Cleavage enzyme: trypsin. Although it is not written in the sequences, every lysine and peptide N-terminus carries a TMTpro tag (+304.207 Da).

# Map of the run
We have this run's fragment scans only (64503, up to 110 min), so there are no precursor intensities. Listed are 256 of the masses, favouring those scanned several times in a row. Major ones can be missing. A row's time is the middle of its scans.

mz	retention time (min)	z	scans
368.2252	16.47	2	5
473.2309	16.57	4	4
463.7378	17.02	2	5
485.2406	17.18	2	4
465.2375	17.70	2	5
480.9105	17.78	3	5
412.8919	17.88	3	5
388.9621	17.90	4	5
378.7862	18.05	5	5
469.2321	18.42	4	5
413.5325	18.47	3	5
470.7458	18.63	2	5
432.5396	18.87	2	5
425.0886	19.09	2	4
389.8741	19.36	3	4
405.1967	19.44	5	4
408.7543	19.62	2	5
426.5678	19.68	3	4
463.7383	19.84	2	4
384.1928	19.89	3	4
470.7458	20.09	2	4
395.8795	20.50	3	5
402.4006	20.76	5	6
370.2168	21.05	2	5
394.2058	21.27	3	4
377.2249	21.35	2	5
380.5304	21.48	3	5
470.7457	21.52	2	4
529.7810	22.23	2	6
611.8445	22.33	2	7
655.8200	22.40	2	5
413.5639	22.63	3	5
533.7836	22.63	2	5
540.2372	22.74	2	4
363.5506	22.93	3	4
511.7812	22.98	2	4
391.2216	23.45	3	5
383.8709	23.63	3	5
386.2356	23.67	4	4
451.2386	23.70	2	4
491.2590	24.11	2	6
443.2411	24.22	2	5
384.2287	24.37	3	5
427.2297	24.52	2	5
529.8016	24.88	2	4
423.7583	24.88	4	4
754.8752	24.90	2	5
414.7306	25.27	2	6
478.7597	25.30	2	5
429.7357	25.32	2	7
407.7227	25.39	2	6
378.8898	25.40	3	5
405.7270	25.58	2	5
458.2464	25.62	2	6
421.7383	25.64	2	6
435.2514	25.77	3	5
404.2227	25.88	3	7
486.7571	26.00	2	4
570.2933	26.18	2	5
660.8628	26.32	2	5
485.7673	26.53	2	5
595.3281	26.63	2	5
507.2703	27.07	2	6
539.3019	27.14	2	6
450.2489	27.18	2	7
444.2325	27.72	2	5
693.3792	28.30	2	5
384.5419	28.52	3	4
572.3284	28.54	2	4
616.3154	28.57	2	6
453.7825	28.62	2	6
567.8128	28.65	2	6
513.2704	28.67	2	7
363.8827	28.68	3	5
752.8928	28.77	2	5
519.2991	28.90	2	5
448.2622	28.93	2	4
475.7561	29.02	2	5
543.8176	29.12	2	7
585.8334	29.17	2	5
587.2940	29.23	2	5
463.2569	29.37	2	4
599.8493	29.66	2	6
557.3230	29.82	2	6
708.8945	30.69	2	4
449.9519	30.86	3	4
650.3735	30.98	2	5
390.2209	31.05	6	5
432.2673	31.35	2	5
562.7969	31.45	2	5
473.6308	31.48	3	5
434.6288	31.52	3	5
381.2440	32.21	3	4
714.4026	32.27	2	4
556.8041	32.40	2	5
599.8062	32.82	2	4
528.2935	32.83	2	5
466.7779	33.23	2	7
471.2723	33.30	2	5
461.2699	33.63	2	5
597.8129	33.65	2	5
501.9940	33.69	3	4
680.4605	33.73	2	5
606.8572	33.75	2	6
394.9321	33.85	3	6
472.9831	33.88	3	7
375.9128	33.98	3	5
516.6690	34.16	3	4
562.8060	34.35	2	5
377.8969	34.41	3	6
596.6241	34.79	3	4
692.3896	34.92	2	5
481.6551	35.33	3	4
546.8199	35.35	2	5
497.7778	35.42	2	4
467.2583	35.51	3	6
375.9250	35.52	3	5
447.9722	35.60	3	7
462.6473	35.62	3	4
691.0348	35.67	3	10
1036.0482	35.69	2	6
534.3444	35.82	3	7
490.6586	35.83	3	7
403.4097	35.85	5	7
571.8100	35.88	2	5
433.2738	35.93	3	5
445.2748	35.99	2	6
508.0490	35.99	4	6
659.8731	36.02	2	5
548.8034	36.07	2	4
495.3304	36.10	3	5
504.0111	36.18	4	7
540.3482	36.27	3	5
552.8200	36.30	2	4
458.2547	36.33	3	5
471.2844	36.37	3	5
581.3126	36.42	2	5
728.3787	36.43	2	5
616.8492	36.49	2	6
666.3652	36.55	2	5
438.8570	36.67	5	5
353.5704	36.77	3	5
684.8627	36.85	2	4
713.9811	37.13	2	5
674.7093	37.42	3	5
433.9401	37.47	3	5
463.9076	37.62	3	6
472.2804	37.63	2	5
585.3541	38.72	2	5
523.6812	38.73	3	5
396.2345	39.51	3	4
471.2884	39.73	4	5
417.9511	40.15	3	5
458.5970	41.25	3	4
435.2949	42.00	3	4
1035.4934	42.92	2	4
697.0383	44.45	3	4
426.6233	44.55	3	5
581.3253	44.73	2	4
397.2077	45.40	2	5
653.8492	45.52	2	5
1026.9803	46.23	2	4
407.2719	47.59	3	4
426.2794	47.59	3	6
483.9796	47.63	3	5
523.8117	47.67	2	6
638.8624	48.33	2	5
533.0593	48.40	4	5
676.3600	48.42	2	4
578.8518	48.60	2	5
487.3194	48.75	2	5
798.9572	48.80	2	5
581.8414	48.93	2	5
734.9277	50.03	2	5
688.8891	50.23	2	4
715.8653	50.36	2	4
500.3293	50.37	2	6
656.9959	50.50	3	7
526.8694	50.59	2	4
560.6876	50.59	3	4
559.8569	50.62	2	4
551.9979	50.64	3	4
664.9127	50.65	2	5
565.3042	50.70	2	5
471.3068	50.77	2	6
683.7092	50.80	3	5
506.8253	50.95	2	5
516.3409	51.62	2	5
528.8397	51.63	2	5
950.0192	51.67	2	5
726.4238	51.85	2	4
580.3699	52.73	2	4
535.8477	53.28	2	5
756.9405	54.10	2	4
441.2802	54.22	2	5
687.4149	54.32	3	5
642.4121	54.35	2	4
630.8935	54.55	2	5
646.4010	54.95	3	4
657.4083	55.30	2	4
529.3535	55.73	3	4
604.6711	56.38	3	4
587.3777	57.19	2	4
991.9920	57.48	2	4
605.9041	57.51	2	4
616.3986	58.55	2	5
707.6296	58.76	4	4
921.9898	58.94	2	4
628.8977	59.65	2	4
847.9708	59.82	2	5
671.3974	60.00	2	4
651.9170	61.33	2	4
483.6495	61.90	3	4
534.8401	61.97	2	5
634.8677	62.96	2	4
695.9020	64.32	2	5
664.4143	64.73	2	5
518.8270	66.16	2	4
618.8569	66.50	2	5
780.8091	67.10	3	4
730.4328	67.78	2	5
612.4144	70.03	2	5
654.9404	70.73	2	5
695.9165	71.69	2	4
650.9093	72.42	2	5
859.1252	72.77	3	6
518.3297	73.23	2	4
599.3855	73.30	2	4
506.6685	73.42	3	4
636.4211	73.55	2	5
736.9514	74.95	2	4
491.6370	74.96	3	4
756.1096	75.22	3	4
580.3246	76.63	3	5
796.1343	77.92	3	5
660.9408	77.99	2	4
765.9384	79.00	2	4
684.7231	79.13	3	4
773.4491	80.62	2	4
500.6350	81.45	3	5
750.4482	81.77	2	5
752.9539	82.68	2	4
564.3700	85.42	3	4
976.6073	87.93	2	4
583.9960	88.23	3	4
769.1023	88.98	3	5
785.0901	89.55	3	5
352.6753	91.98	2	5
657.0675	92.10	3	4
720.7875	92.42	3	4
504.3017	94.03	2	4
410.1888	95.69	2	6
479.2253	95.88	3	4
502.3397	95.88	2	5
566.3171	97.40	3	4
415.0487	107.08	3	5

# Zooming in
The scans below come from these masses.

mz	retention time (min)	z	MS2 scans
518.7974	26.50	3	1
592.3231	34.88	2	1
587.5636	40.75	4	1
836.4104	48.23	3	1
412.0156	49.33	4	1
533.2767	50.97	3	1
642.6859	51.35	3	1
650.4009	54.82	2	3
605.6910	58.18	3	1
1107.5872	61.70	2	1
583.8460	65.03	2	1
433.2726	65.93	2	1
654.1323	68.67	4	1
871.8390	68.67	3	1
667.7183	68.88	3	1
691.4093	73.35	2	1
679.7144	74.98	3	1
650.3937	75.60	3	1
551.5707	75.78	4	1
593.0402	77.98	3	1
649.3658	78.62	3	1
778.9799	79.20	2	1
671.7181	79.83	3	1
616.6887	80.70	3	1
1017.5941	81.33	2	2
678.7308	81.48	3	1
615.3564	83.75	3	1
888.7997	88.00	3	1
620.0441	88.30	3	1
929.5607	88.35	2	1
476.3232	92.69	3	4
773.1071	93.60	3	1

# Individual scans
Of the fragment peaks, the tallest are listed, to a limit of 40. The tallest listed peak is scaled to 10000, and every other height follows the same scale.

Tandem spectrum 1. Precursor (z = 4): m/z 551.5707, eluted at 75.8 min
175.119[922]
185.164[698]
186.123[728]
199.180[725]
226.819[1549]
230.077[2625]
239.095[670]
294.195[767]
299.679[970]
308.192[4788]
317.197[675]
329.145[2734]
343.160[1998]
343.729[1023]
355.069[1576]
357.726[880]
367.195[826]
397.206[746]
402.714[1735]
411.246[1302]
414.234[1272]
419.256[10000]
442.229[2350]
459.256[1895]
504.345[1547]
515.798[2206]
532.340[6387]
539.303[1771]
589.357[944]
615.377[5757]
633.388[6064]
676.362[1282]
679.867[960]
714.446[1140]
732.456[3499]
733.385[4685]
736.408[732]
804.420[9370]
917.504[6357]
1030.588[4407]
Assigned peaks: 419.256 b1 | 804.420 y7 | 532.340 b2 | 917.504 y8 | 633.388 b3 | 615.377 b3-H2O | 733.385 y6 | 1030.588 y9 | 732.456 b4 | 329.145 int. DNV | 230.077 int. DN | 442.229 int. VLDN | 515.798 y9 2+ | 343.160 int. LDN | 459.256 y8 2+ | 539.303 y4 | 402.714 y7 2+ | 504.345 a2 | 411.246 y3 | 676.362 y5 | 714.446 b4-H2O | 679.867 y12 2+ | 175.119 y1 | 367.195 y6 2+ | 736.408 y13 2+
Shortlist:
- NLTVLDNVLIAGHQHVR (prob. 99%)

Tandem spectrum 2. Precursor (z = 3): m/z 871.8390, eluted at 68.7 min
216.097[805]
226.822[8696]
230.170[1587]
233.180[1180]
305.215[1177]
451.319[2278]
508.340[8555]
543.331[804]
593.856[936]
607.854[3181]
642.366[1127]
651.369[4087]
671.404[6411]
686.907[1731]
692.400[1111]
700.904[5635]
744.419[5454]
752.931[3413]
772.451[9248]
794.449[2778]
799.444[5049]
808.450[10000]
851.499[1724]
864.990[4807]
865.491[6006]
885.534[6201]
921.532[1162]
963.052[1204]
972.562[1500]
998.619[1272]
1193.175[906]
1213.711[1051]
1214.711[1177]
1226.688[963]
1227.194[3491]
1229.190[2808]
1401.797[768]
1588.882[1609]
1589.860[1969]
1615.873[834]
Assigned peaks: 808.450 b9 2+ | 772.451 y4 | 508.340 y2 | 671.404 y3 | 885.534 y5 | 865.491 b10 2+ isotope | 700.904 b7 2+ | 744.419 b8 2+ | 799.444 b9-H2O 2+ | 864.990 b10 2+ | 651.369 b6 2+ | 607.854 b5 2+ | 451.319 y1 | 998.619 y6 | 963.052 b12-H2O 2+ | 305.215 intact tag | 1214.711 b5 | 921.532 b11 2+ | 642.366 b6-H2O 2+ | 1213.711 y8 | 216.097 int. SQ | 543.331 b4 2+
Shortlist:
- KYGQESVSQIITYGK (prob. 99%)

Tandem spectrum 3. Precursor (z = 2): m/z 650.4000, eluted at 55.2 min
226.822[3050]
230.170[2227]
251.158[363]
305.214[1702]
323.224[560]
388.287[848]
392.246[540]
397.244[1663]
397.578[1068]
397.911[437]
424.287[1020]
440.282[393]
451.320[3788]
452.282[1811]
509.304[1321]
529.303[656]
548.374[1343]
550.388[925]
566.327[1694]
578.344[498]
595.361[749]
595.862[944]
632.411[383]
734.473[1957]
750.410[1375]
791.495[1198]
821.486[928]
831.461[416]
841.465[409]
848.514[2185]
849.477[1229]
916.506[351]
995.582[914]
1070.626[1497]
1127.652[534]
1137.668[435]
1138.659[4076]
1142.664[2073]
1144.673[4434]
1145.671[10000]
Assigned peaks: 451.320 y1 | 848.514 y6 | 734.473 y4 | 452.282 b1 | 305.214 intact tag | 566.327 b3 | 750.410 b5 | 509.304 b2 | 849.477 b6 | 791.495 y5 | 424.287 a1 | 821.486 a6 | 550.388 y2 | 831.461 b6-H2O
Shortlist:
- FGGPSVK (prob. 99%)

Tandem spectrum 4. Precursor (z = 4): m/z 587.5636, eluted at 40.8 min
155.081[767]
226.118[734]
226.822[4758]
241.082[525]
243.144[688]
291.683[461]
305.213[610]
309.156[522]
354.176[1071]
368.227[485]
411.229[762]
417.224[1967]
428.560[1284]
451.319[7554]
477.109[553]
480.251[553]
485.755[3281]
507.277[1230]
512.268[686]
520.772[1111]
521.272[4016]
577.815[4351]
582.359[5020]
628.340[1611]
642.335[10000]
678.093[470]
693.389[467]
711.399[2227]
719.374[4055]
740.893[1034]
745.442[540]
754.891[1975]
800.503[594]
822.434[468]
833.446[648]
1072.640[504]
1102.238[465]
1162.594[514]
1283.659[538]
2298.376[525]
Assigned peaks: 642.335 b8 2+ | 451.319 y1 | 582.359 y2 | 577.815 b7 2+ | 719.374 b10 2+ | 521.272 b6 2+ | 485.755 b5 2+ | 711.399 y3 | 754.891 b11 2+ | 417.224 b4 2+ | 428.560 b8 3+ | 354.176 int. PGAQ | 155.081 int. PG | 411.229 y4-H2O 2+ | 226.118 int. PGA | 512.268 b6-H2O 2+ | 833.446 b4 | 305.213 intact tag | 1283.659 b8 | 822.434 y4-NH3 | 693.389 y3-H2O | 291.683 y2 2+
Shortlist:
- RQEDHAIEPGAQEMK (prob. 99%)

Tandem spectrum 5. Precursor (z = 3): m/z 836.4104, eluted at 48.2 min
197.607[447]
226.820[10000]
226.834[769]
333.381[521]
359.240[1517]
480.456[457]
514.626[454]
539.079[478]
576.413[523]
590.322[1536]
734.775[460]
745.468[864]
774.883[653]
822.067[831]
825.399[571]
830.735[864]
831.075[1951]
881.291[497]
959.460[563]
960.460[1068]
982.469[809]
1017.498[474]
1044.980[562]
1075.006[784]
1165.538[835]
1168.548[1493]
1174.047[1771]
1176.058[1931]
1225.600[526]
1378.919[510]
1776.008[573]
Assigned peaks: 831.075 precursor-NH3 3+ isotope | 590.322 b3 | 359.240 y3 | 960.460 b7 | 830.735 precursor-NH3 3+ | 982.469 y9-NH3 | 1075.006 b19 2+ | 959.460 y19 2+ | 1044.980 y21 2+ | 1225.600 y12-NH3 | 1017.498 b8
Shortlist:
- NGNPSGEGFTSGVTN(-nh3)NGRDALR (prob. 20%)
- NGNPSGEGFTSGVTNN(-nh3)GRDALR (prob. 20%)

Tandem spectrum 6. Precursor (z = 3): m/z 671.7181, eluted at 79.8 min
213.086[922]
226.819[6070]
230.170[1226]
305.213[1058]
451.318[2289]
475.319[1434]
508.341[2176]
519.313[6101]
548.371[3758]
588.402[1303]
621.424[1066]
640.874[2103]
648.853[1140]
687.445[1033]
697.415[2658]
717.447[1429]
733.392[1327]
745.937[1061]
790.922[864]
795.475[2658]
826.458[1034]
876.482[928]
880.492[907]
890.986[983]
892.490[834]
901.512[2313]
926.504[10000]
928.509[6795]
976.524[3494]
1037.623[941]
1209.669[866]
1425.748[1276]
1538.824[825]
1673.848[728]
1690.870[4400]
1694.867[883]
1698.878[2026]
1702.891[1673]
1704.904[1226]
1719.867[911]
Assigned peaks: 519.313 y5 2+ | 548.371 y2 | 976.524 b7 | 451.318 y1 | 475.319 b2 | 717.447 b4 | 733.392 b10 2+ | 588.402 b3 | 1425.748 y9 | 648.853 y8 2+ | 305.213 intact tag | 826.458 y11 2+ | 687.445 y3-NH3 | 1037.623 y5 | 1209.669 y7 | 1538.824 y10
Shortlist:
- GLLESGDWFRPK (prob. 99%)

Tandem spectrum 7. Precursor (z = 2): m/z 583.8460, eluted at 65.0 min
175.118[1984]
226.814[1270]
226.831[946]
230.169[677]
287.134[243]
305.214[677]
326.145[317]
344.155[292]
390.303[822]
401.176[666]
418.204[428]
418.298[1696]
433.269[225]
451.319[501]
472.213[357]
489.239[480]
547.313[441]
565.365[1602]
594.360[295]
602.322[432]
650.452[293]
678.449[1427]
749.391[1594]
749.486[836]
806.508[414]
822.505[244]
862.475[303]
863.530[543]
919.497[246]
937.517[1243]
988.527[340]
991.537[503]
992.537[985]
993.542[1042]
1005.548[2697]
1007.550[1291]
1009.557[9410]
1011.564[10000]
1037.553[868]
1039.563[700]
Assigned peaks: 175.118 y1 | 418.298 b1 | 565.365 b2 | 749.391 y7 | 678.449 b3 | 749.486 b4 | 390.303 a1 | 305.214 intact tag | 401.176 y4-NH3 | 863.530 b6 | 489.239 y5 | 602.322 y6 | 418.204 y4 | 806.508 b5 | 472.213 y5-NH3 | 650.452 a3 | 344.155 y3-NH3 | 287.134 y2-NH3
Shortlist:
- IFLAGGER (prob. 99%)

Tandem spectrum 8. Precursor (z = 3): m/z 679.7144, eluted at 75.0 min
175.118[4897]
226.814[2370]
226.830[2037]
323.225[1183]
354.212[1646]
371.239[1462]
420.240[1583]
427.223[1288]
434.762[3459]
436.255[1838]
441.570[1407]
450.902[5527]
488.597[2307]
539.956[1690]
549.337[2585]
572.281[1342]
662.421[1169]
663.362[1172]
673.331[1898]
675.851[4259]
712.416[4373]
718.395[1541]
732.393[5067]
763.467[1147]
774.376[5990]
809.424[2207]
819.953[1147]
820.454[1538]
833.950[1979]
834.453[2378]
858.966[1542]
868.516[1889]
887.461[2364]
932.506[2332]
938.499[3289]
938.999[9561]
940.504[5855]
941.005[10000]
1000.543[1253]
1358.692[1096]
Assigned peaks: 175.118 y1 | 712.416 y6 | 434.762 y7 2+ | 549.337 b2 | 834.453 b11 2+ isotope | 833.950 b11 2+ | 868.516 y7 | 436.255 b1 | 354.212 y3-NH3 | 371.239 y3 | 663.362 b8 2+ | 662.421 b3 | 763.467 b4 | 1358.692 y11-NH3
Shortlist:
- MILTYQDRPMLPVR (prob. 99%)

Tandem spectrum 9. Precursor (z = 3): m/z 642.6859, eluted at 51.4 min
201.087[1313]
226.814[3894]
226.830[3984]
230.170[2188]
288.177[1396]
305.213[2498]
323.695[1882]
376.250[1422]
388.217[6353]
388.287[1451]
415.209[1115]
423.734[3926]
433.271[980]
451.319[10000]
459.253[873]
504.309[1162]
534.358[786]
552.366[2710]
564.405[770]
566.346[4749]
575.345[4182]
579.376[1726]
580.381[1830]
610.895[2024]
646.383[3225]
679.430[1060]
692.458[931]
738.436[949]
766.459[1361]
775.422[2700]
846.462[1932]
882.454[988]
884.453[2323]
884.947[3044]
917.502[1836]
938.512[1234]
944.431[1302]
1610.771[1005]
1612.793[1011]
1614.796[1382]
Assigned peaks: 451.319 y1 | 566.346 y2 | 575.345 b3 | 646.383 b4 | 775.422 b5 | 305.213 intact tag | 846.462 b6 | 917.502 b7 | 766.459 y4 | 938.512 y6 | 504.309 b2 | 679.430 y3 | 433.271 b1
Shortlist:
- QAAAQ(deam)AAAGDSLDK (prob. 99%)

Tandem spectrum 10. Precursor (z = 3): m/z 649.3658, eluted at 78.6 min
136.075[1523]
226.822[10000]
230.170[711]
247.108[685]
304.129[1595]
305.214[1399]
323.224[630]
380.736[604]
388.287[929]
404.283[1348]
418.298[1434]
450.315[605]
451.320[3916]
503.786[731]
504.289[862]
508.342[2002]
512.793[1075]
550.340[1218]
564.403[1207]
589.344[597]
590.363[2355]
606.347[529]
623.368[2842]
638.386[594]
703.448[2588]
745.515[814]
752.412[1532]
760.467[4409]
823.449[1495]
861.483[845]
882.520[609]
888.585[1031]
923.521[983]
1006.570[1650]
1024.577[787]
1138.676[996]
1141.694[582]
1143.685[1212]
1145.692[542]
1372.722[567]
Assigned peaks: 760.467 b4 | 451.320 y1 | 623.368 y3 | 703.448 b3 | 590.363 b2 | 508.342 y2 | 1006.570 b6-H2O | 752.412 y4 | 136.075 Imm-Y | 823.449 y5 | 305.214 intact tag | 404.283 b1 | 1024.577 b6 | 606.347 y3-NH3
Shortlist:
- VWLGYTVAEN(deam)GK (prob. 99%)

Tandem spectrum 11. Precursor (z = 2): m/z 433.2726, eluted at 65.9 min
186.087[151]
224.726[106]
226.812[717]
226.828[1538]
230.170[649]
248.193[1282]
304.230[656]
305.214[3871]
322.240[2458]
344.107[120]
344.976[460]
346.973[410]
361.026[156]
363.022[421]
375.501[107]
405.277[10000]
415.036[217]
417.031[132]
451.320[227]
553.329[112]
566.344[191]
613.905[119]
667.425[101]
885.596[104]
Assigned peaks: -
Shortlist: not identified

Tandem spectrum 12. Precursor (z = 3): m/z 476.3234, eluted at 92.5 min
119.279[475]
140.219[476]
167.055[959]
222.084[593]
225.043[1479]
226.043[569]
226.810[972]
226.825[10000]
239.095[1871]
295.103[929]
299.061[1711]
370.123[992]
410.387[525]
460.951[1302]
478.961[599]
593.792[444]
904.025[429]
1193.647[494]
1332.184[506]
Assigned peaks: -
Shortlist: no confident match

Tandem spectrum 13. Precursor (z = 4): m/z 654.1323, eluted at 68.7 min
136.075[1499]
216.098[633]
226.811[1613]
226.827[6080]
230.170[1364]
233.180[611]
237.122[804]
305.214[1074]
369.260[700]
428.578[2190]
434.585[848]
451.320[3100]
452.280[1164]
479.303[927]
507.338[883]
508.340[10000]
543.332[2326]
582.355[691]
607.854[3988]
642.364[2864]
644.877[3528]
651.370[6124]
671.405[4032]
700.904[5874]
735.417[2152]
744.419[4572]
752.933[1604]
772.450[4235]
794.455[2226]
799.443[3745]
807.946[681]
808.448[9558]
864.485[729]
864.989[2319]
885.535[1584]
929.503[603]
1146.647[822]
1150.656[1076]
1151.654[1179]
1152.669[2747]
Same neutral mass as scan 2, at another charge and at about the same time. Recurring here: scan 2's b8 2+, b9 2+, b10 2+, y1, y2, y3, y4 and y5.
Assigned peaks: 508.340 y2 | 808.448 b9 2+ | 651.370 b6 2+ | 700.904 b7 2+ | 744.419 b8 2+ | 772.450 y4 | 671.405 y3 | 607.854 b5 2+ | 799.443 b9-H2O 2+ | 451.320 y1 | 642.364 b6-H2O 2+ | 543.332 b4 2+ | 864.989 b10 2+ | 735.417 b8-H2O 2+ | 885.535 y5 | 136.075 Imm-Y | 305.214 intact tag | 479.303 b3 2+ | 369.260 b1 2+ | 216.098 int. SQ
Shortlist:
- KYGQESVSQIITYGK (prob. 99%)

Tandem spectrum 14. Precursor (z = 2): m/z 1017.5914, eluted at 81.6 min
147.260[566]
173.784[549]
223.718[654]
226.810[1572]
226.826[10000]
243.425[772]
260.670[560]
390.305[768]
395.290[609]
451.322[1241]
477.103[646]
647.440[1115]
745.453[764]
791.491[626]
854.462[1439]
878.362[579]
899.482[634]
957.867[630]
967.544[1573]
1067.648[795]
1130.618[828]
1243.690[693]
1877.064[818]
Assigned peaks: 967.544 b6 | 854.462 b5 | 451.322 y1 | 647.440 y3 | 1130.618 b7 | 1067.648 y7 | 390.305 a1 | 1243.690 b8 | 791.491 y5
Shortlist:
- LESGYLYLGSPVK (prob. 99%)

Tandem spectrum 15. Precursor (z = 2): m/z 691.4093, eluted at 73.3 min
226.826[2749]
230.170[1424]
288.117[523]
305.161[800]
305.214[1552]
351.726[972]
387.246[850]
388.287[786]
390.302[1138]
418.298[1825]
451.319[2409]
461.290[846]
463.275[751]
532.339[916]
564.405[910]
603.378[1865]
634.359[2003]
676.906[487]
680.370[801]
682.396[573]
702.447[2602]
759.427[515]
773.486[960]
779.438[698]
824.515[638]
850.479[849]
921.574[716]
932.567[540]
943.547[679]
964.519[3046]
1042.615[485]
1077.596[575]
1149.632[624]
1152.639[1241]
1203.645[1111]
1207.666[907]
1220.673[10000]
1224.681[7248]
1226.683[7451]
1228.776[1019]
Assigned peaks: 964.519 y9 | 702.447 b4 | 603.378 b3 | 418.298 b1 | 305.214 intact tag | 390.302 a1 | 773.486 b5 | 532.339 b2 | 850.479 y8 | 680.370 y6 | 305.161 y2-NH3 | 779.438 y7 | 943.547 b7-H2O | 682.396 precursor-H2O 2+ | 1042.615 b8-H2O
Shortlist:
- INAVATSVFR (prob. 99%)

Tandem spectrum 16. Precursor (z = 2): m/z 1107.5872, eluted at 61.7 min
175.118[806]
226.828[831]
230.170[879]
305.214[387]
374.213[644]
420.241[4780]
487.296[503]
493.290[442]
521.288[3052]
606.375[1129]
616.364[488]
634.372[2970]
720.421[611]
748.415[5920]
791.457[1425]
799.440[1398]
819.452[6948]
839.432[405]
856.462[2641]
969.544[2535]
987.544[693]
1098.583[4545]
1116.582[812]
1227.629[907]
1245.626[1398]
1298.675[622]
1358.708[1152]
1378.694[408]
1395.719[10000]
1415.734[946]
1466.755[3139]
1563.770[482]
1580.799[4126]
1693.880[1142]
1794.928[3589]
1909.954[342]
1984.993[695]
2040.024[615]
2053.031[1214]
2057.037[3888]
Assigned peaks: 1395.719 y13 | 819.452 b5 | 748.415 b4 | 420.241 b1 | 1098.583 y10 | 1580.799 y15 | 1794.928 y17 | 1466.755 y14 | 521.288 b2 | 634.372 b3 | 856.462 y8 | 969.544 y9 | 791.457 a5 | 799.440 y7 | 1245.626 b9 | 1358.708 b10 | 1693.880 y16 | 606.375 a3 | 1415.734 b11 | 1227.629 y11 | 1116.582 b8 | 175.118 y1 | 987.544 b7 | 374.213 y3 | 1298.675 y12 | 720.421 a4 | 487.296 y4 | 616.364 b3-H2O | 1563.770 y15-NH3 | 493.290 a2 | 1378.694 y13-NH3 | 839.432 y8-NH3 | 305.214 intact tag
Shortlist:
- DTINAPAEELGPSQLAQR (prob. 99%)

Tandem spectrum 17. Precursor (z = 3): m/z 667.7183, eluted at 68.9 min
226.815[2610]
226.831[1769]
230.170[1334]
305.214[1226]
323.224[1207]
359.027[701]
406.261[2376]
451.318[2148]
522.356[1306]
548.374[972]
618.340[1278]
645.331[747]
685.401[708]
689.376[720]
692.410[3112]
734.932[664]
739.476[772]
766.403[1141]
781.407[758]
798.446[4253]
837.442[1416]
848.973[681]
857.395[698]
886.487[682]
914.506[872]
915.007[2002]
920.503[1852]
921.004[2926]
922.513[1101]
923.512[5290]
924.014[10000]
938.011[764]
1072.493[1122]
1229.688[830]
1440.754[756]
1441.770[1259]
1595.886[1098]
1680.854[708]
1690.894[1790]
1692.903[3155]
Assigned peaks: 798.446 y11 2+ | 692.410 y9 2+ | 406.261 b1 | 618.340 b3 | 305.214 intact tag | 1595.886 y11 | 781.407 b4 | 689.376 y6 | 685.401 b7 2+ | 734.932 b8 2+
Shortlist:
- TPDYVKGVMNLR (prob. 99%)

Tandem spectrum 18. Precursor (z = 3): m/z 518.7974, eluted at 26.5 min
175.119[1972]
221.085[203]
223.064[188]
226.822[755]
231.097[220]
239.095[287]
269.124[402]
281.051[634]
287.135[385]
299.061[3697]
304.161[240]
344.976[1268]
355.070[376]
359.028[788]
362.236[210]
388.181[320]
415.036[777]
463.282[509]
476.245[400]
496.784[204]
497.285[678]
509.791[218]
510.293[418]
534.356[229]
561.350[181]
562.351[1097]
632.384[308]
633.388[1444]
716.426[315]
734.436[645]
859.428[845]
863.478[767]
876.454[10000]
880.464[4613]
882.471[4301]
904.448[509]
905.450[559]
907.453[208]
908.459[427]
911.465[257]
Assigned peaks: -
Shortlist: unknown
Seems to contain ions of: GTVATER (2+), giving 175.119 y1 | 304.161 y2 | 463.282 b2 | 476.245 y4 | 562.351 b3 | 633.388 b4 | 734.436 b5 | 863.478 b6

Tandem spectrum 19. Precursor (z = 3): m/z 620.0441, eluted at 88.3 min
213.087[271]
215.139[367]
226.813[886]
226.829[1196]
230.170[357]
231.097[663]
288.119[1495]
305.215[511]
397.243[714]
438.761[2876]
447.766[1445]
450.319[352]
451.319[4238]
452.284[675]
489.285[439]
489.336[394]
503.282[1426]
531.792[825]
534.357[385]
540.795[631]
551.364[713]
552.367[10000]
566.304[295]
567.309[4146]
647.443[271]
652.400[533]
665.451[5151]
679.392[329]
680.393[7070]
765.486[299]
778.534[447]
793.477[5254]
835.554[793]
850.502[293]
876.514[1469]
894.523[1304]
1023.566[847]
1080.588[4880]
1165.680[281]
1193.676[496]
Assigned peaks: 552.367 y2 | 680.393 b3 | 793.477 b4 | 665.451 y3 | 1080.588 b7 | 451.319 y1 | 567.309 b2 | 288.119 int. TEG | 876.514 b5-H2O | 894.523 b5 | 1023.566 b6 | 835.554 y5 | 452.284 b1 | 231.097 int. TE | 652.400 a3 | 305.215 intact tag | 1193.676 b8 | 778.534 y4 | 534.357 y2-H2O | 215.139 int. LT | 765.486 a4 | 1165.680 a8 | 647.443 y3-H2O | 213.087 int. TE-H2O
Shortlist:
- FDILTEGIITK (prob. 99%)

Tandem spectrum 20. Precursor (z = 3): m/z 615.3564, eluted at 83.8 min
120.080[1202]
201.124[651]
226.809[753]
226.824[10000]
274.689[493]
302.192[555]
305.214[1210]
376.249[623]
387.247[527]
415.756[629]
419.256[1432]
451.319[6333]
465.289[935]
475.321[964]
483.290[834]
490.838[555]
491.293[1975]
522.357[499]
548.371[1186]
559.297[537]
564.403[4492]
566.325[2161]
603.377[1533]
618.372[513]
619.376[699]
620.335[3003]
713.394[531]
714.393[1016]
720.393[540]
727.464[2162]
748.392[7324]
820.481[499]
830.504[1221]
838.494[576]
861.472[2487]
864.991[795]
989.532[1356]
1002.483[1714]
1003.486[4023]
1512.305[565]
Assigned peaks: 748.392 b3 | 451.319 y1 | 564.403 y2 | 620.335 b2 | 861.472 b4 | 727.464 y3 | 491.293 b1 | 989.532 b5 | 305.214 intact tag | 838.494 y4-NH3 | 720.393 a3
Shortlist:
- WEQIQQYLK (prob. 99%)

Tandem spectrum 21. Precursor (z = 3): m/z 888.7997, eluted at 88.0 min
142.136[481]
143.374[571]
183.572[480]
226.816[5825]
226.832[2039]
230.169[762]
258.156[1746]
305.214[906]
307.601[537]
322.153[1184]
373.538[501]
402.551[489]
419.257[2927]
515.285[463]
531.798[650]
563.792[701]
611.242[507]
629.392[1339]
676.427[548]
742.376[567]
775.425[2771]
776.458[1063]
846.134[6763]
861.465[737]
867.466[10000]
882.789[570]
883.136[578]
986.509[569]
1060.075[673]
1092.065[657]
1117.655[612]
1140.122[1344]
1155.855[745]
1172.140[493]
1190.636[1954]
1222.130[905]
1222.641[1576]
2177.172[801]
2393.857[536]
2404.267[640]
Assigned peaks: 867.466 precursor-CH4SO 3+ | 419.257 b1 | 258.156 y2-CH4SO | 629.392 b3 | 322.153 y2 | 776.458 b4 | 305.214 intact tag | 1117.655 b7 | 882.789 precursor-H2O 3+ | 611.242 y5
Shortlist:
- NPLFLLDEIDKM(ox)SSDM(ox)R (prob. 90%)

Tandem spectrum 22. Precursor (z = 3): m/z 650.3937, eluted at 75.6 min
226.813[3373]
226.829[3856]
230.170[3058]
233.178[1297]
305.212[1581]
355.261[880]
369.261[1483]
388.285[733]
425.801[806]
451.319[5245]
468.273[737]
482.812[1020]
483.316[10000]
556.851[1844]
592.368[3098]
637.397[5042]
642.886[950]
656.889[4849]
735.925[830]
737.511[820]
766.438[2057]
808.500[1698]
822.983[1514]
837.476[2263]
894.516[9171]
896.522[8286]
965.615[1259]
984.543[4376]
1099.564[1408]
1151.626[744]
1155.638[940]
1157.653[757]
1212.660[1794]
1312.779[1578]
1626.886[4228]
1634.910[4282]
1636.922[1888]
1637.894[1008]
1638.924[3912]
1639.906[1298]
Assigned peaks: 483.316 b3 2+ | 451.319 y1 | 637.397 y2 | 656.889 b6 2+ | 984.543 y5 | 592.368 b5 2+ | 837.476 y4 | 766.438 y3 | 556.851 b4 2+ | 1212.660 y7 | 305.212 intact tag | 1312.779 b6 | 369.261 b1 2+ | 1099.564 y6 | 965.615 b3 | 737.511 b1 | 425.801 b2 2+
Shortlist:
- KLDFAEWK (prob. 99%)

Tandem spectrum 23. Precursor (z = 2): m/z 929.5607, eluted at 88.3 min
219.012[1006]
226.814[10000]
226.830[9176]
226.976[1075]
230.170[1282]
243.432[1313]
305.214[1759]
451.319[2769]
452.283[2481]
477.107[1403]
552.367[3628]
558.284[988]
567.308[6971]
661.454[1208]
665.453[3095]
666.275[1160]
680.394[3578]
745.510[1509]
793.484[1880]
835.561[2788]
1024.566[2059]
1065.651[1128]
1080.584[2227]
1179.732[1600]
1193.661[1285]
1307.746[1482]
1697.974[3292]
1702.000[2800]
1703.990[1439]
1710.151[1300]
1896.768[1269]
Same neutral mass as scan 19, in a different charge state and at about the same time. Recurring here: that scan's b3, b4, b7, b8, y1, y2, y3 and y5.
Assigned peaks: 567.308 b2 | 552.367 y2 | 680.394 b3 | 665.453 y3 | 835.561 y5 | 451.319 y1 | 452.283 b1 | 1080.584 b7 | 793.484 b4 | 305.214 intact tag | 1193.661 b8 | 1065.651 y7
Shortlist:
- FDILTEGIITK (prob. 99%)

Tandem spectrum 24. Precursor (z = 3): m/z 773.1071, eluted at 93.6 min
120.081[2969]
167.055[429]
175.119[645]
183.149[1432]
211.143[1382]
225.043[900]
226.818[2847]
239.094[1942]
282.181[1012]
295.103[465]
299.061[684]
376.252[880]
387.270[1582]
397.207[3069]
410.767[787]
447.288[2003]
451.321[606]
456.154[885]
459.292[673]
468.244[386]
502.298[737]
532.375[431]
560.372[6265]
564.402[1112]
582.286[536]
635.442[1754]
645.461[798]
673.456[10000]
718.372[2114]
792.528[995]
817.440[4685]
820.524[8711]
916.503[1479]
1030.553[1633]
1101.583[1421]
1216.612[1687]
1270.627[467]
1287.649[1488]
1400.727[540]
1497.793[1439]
Assigned peaks: 673.456 b4 | 820.524 b5 | 560.372 b3 | 817.440 y7 | 397.207 int. PLAD | 120.081 Imm-F | 718.372 y6 | 447.288 b2 | 1216.612 y11 | 1030.553 y9 | 387.270 y3 | 1287.649 y12 | 916.503 y8 | 1497.793 y14 | 183.149 int. PL-CO | 1101.583 y10 | 211.143 int. PL | 282.181 int. PLA | 792.528 a5 | 376.252 b1 | 645.461 a4 | 502.298 y4 | 175.119 y1 | 1400.727 y13 | 582.286 int. PLADAN | 1270.627 y12-NH3 | 532.375 a3 | 468.244 int. PLADA
Shortlist:
- AALLFPLADANVVSEDVLR (prob. 99%)

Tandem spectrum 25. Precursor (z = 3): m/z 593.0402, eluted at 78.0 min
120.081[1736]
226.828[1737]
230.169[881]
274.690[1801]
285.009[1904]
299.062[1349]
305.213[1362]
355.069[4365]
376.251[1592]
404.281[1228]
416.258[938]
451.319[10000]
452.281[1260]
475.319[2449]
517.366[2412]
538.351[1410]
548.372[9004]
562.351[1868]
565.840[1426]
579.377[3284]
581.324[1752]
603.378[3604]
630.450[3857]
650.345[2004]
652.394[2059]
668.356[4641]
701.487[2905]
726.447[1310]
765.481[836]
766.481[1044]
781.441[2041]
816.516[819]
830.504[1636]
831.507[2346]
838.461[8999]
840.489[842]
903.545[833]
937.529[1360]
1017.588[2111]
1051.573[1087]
Assigned peaks: 451.319 y1 | 548.372 y2 | 630.450 b3 | 701.487 b4 | 517.366 b2 | 1017.588 b7 | 274.690 y2 2+ | 305.213 intact tag | 404.281 b1 | 903.545 b6 | 816.516 b5
Shortlist:
- VLLAN(deam)SNLVPK (prob. 99%)

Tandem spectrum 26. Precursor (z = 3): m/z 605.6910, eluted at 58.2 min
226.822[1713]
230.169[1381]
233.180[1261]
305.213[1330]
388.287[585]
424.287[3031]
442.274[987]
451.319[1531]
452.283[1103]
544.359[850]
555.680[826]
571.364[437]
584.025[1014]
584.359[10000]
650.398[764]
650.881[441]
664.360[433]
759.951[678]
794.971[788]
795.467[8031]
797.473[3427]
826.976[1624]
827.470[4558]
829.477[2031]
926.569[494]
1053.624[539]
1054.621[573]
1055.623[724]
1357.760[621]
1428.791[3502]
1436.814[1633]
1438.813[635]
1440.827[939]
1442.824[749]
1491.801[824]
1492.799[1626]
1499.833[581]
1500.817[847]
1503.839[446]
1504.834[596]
Assigned peaks: 584.359 precursor-CH4SO 3+ | 424.287 a1 | 451.319 y1 | 305.213 intact tag | 452.283 b1 | 544.359 y4 2+ | 664.360 b3-CH4SO
Shortlist:
- FM(ox)EGFKK (prob. 90%)

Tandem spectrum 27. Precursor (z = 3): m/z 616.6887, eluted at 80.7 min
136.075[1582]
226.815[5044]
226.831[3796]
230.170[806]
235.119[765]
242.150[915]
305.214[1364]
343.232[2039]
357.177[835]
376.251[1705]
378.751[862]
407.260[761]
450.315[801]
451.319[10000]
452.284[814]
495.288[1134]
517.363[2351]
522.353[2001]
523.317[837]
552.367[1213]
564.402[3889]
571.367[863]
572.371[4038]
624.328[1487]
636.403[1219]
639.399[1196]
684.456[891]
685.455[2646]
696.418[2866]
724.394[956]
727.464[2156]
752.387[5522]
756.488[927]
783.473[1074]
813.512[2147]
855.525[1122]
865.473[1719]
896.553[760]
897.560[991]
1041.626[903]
Compared with scan 20, the neutral mass is about 4.00 Da heavier. The peaks in common include that scan's y1, y2 and y3. Shifted by that mass: that scan's b1 to 495.288, b2 to 624.328, b3 to 752.387, b4 to 865.473.
Assigned peaks: 451.319 y1 | 752.387 b3 | 564.402 y2 | 727.464 y3 | 865.473 b4 | 136.075 Imm-Y | 624.328 b2 | 305.214 intact tag | 495.288 b1 | 855.525 y4 | 724.394 a3
Shortlist:
- W(kyn)EQIQQYLK (prob. 90%)

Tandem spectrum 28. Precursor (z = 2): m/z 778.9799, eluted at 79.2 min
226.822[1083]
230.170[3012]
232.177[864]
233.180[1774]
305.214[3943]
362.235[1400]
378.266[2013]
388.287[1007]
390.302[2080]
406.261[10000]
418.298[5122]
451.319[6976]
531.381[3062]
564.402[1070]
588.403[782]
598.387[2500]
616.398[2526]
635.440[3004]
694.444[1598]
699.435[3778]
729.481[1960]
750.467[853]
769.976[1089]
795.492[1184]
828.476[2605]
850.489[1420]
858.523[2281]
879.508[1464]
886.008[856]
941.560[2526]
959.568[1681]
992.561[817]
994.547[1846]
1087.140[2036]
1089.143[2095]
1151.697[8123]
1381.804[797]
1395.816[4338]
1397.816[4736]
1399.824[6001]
Assigned peaks: 406.261 b1 | 1151.697 y7 | 451.319 y1 | 305.214 intact tag | 699.435 y3 | 828.476 y4 | 616.398 b3 | 941.560 y5 | 598.387 y2 | 858.523 b5 | 378.266 a1 | 729.481 b4 | 959.568 b6 | 769.976 precursor-H2O 2+ | 588.403 a3
Shortlist:
- TPLLETFK (prob. 99%)
Further peaks fit a co-eluting peptide: IIYTLKDEDAIK (3+), giving 531.381 b2 | 564.402 y2 | 635.440 y3 | 694.444 b3 | 750.467 y4 | 795.492 b4 | 879.508 y5

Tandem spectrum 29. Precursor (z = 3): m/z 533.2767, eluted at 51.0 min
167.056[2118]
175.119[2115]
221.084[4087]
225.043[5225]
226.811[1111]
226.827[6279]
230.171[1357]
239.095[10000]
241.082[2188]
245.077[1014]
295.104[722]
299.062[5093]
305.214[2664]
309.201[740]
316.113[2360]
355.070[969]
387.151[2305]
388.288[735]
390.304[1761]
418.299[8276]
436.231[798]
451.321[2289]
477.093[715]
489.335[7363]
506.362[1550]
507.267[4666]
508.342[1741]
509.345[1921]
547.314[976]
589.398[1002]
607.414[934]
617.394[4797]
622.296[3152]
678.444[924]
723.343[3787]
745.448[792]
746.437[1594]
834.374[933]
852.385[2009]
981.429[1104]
Assigned peaks: 418.299 b1 | 489.335 b2 | 617.394 b3 | 507.267 y4 | 723.343 y6 | 622.296 y5 | 305.214 intact tag | 387.151 int. QEE | 175.119 y1 | 852.385 y7 | 390.304 a1 | 746.437 b4 | 981.429 y8 | 589.398 a3 | 834.374 y7-H2O | 436.231 y3
Shortlist:
- LAQEETDANFR (prob. 99%)

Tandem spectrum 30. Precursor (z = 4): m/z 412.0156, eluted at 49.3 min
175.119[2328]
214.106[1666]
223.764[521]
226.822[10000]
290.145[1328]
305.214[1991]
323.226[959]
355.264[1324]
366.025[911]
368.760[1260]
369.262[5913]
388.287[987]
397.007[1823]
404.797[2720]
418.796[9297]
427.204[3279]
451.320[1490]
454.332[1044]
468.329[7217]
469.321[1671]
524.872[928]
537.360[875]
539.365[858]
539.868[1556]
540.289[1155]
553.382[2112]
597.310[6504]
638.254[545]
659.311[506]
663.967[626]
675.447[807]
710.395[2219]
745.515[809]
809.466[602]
Assigned peaks: 418.796 b2 2+ | 468.329 b3 2+ | 597.310 y5 | 369.262 b1 2+ | 427.204 y3 | 175.119 y1 | 710.395 y6 | 553.382 b5 2+ | 305.214 intact tag | 214.106 y3 2+ | 290.145 y2 | 540.289 y4 | 524.872 b4 2+ | 809.466 y7
Shortlist:
- KVVIGLHDR (prob. 99%)

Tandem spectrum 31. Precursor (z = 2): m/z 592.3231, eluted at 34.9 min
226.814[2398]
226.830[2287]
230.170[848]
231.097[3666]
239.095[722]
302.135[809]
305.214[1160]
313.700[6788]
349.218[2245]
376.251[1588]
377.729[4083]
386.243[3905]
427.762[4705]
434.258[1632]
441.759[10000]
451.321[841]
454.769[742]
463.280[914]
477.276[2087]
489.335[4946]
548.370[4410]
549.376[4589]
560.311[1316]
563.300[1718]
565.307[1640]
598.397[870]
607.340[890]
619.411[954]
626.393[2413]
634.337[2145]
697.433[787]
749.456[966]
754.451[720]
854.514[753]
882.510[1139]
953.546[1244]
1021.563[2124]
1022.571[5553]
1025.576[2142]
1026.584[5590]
Assigned peaks: 441.759 b6 2+ | 489.335 b2 | 377.729 b5 2+ | 231.097 y2 | 626.393 b3 | 349.218 b4 2+ | 477.276 b7 2+ | 376.251 b1 | 953.546 b7 | 305.214 intact tag | 882.510 b6 | 598.397 a3 | 302.135 y3 | 697.433 b4 | 854.514 a6 | 754.451 b5
Shortlist:
- AIHAGQAPD (prob. 99%)

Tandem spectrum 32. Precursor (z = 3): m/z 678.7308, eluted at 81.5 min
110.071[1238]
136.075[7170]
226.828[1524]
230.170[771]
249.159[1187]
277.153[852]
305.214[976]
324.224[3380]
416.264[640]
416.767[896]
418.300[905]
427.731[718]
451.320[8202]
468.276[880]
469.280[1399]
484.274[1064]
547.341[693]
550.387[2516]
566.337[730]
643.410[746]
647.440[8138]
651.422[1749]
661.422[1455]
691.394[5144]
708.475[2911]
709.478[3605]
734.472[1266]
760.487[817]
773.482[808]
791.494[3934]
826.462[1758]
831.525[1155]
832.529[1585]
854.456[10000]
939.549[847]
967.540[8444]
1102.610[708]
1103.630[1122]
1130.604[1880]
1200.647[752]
Same neutral mass as scan 14, at another charge and at about the same time. Recurring here: that scan's b5, b6, b7, y1, y3 and y5.
Assigned peaks: 854.456 b5 | 967.540 b6 | 451.320 y1 | 647.440 y3 | 136.075 Imm-Y | 691.394 b4 | 791.494 y5 | 324.224 y3 2+ | 550.387 y2 | 1130.604 b7 | 826.462 a5 | 734.472 y4 | 249.159 int. YL-CO | 305.214 intact tag | 418.300 b1 | 277.153 int. YL | 939.549 a6 | 773.482 y5-H2O | 1102.610 a7 | 547.341 b2
Shortlist:
- LESGYLYLGSPVK (prob. 99%)
Further peaks fit a co-eluting peptide: VGLSVAVADAHPLLIPR (3+), giving 661.422 b4 | 708.475 y6 | 760.487 b5 | 831.525 b6

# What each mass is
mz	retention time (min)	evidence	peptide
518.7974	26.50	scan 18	no label
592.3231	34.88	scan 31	AIHAGQAPD
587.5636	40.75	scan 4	RQEDHAIEPGAQEMK
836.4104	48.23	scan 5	NGNPSGEGFTSGVTN(-nh3)NGRDALR (only a guess)
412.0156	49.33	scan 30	KVVIGLHDR
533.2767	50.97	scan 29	LAQEETDANFR
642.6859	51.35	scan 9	QAAAQ(deam)AAAGDSLDK
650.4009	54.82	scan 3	FGGPSVK
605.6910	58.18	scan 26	FM(ox)EGFKK
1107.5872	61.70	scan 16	DTINAPAEELGPSQLAQR
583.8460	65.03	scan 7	IFLAGGER
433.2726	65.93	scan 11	no label
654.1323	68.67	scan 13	KYGQESVSQIITYGK
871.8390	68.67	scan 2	KYGQESVSQIITYGK
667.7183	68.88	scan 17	TPDYVKGVMNLR
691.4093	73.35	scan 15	INAVATSVFR
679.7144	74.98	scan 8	MILTYQDRPMLPVR
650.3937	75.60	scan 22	KLDFAEWK
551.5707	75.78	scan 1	NLTVLDNVLIAGHQHVR
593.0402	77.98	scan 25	VLLAN(deam)SNLVPK
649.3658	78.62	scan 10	VWLGYTVAEN(deam)GK
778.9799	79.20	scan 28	TPLLETFK
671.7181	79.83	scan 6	GLLESGDWFRPK
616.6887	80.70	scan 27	W(kyn)EQIQQYLK
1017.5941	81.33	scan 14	LESGYLYLGSPVK
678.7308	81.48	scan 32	LESGYLYLGSPVK
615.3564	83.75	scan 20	WEQIQQYLK
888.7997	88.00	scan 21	NPLFLLDEIDKM(ox)SSDM(ox)R
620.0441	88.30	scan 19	FDILTEGIITK
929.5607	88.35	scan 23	FDILTEGIITK
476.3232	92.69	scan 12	no label
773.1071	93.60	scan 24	AALLFPLADANVVSEDVLR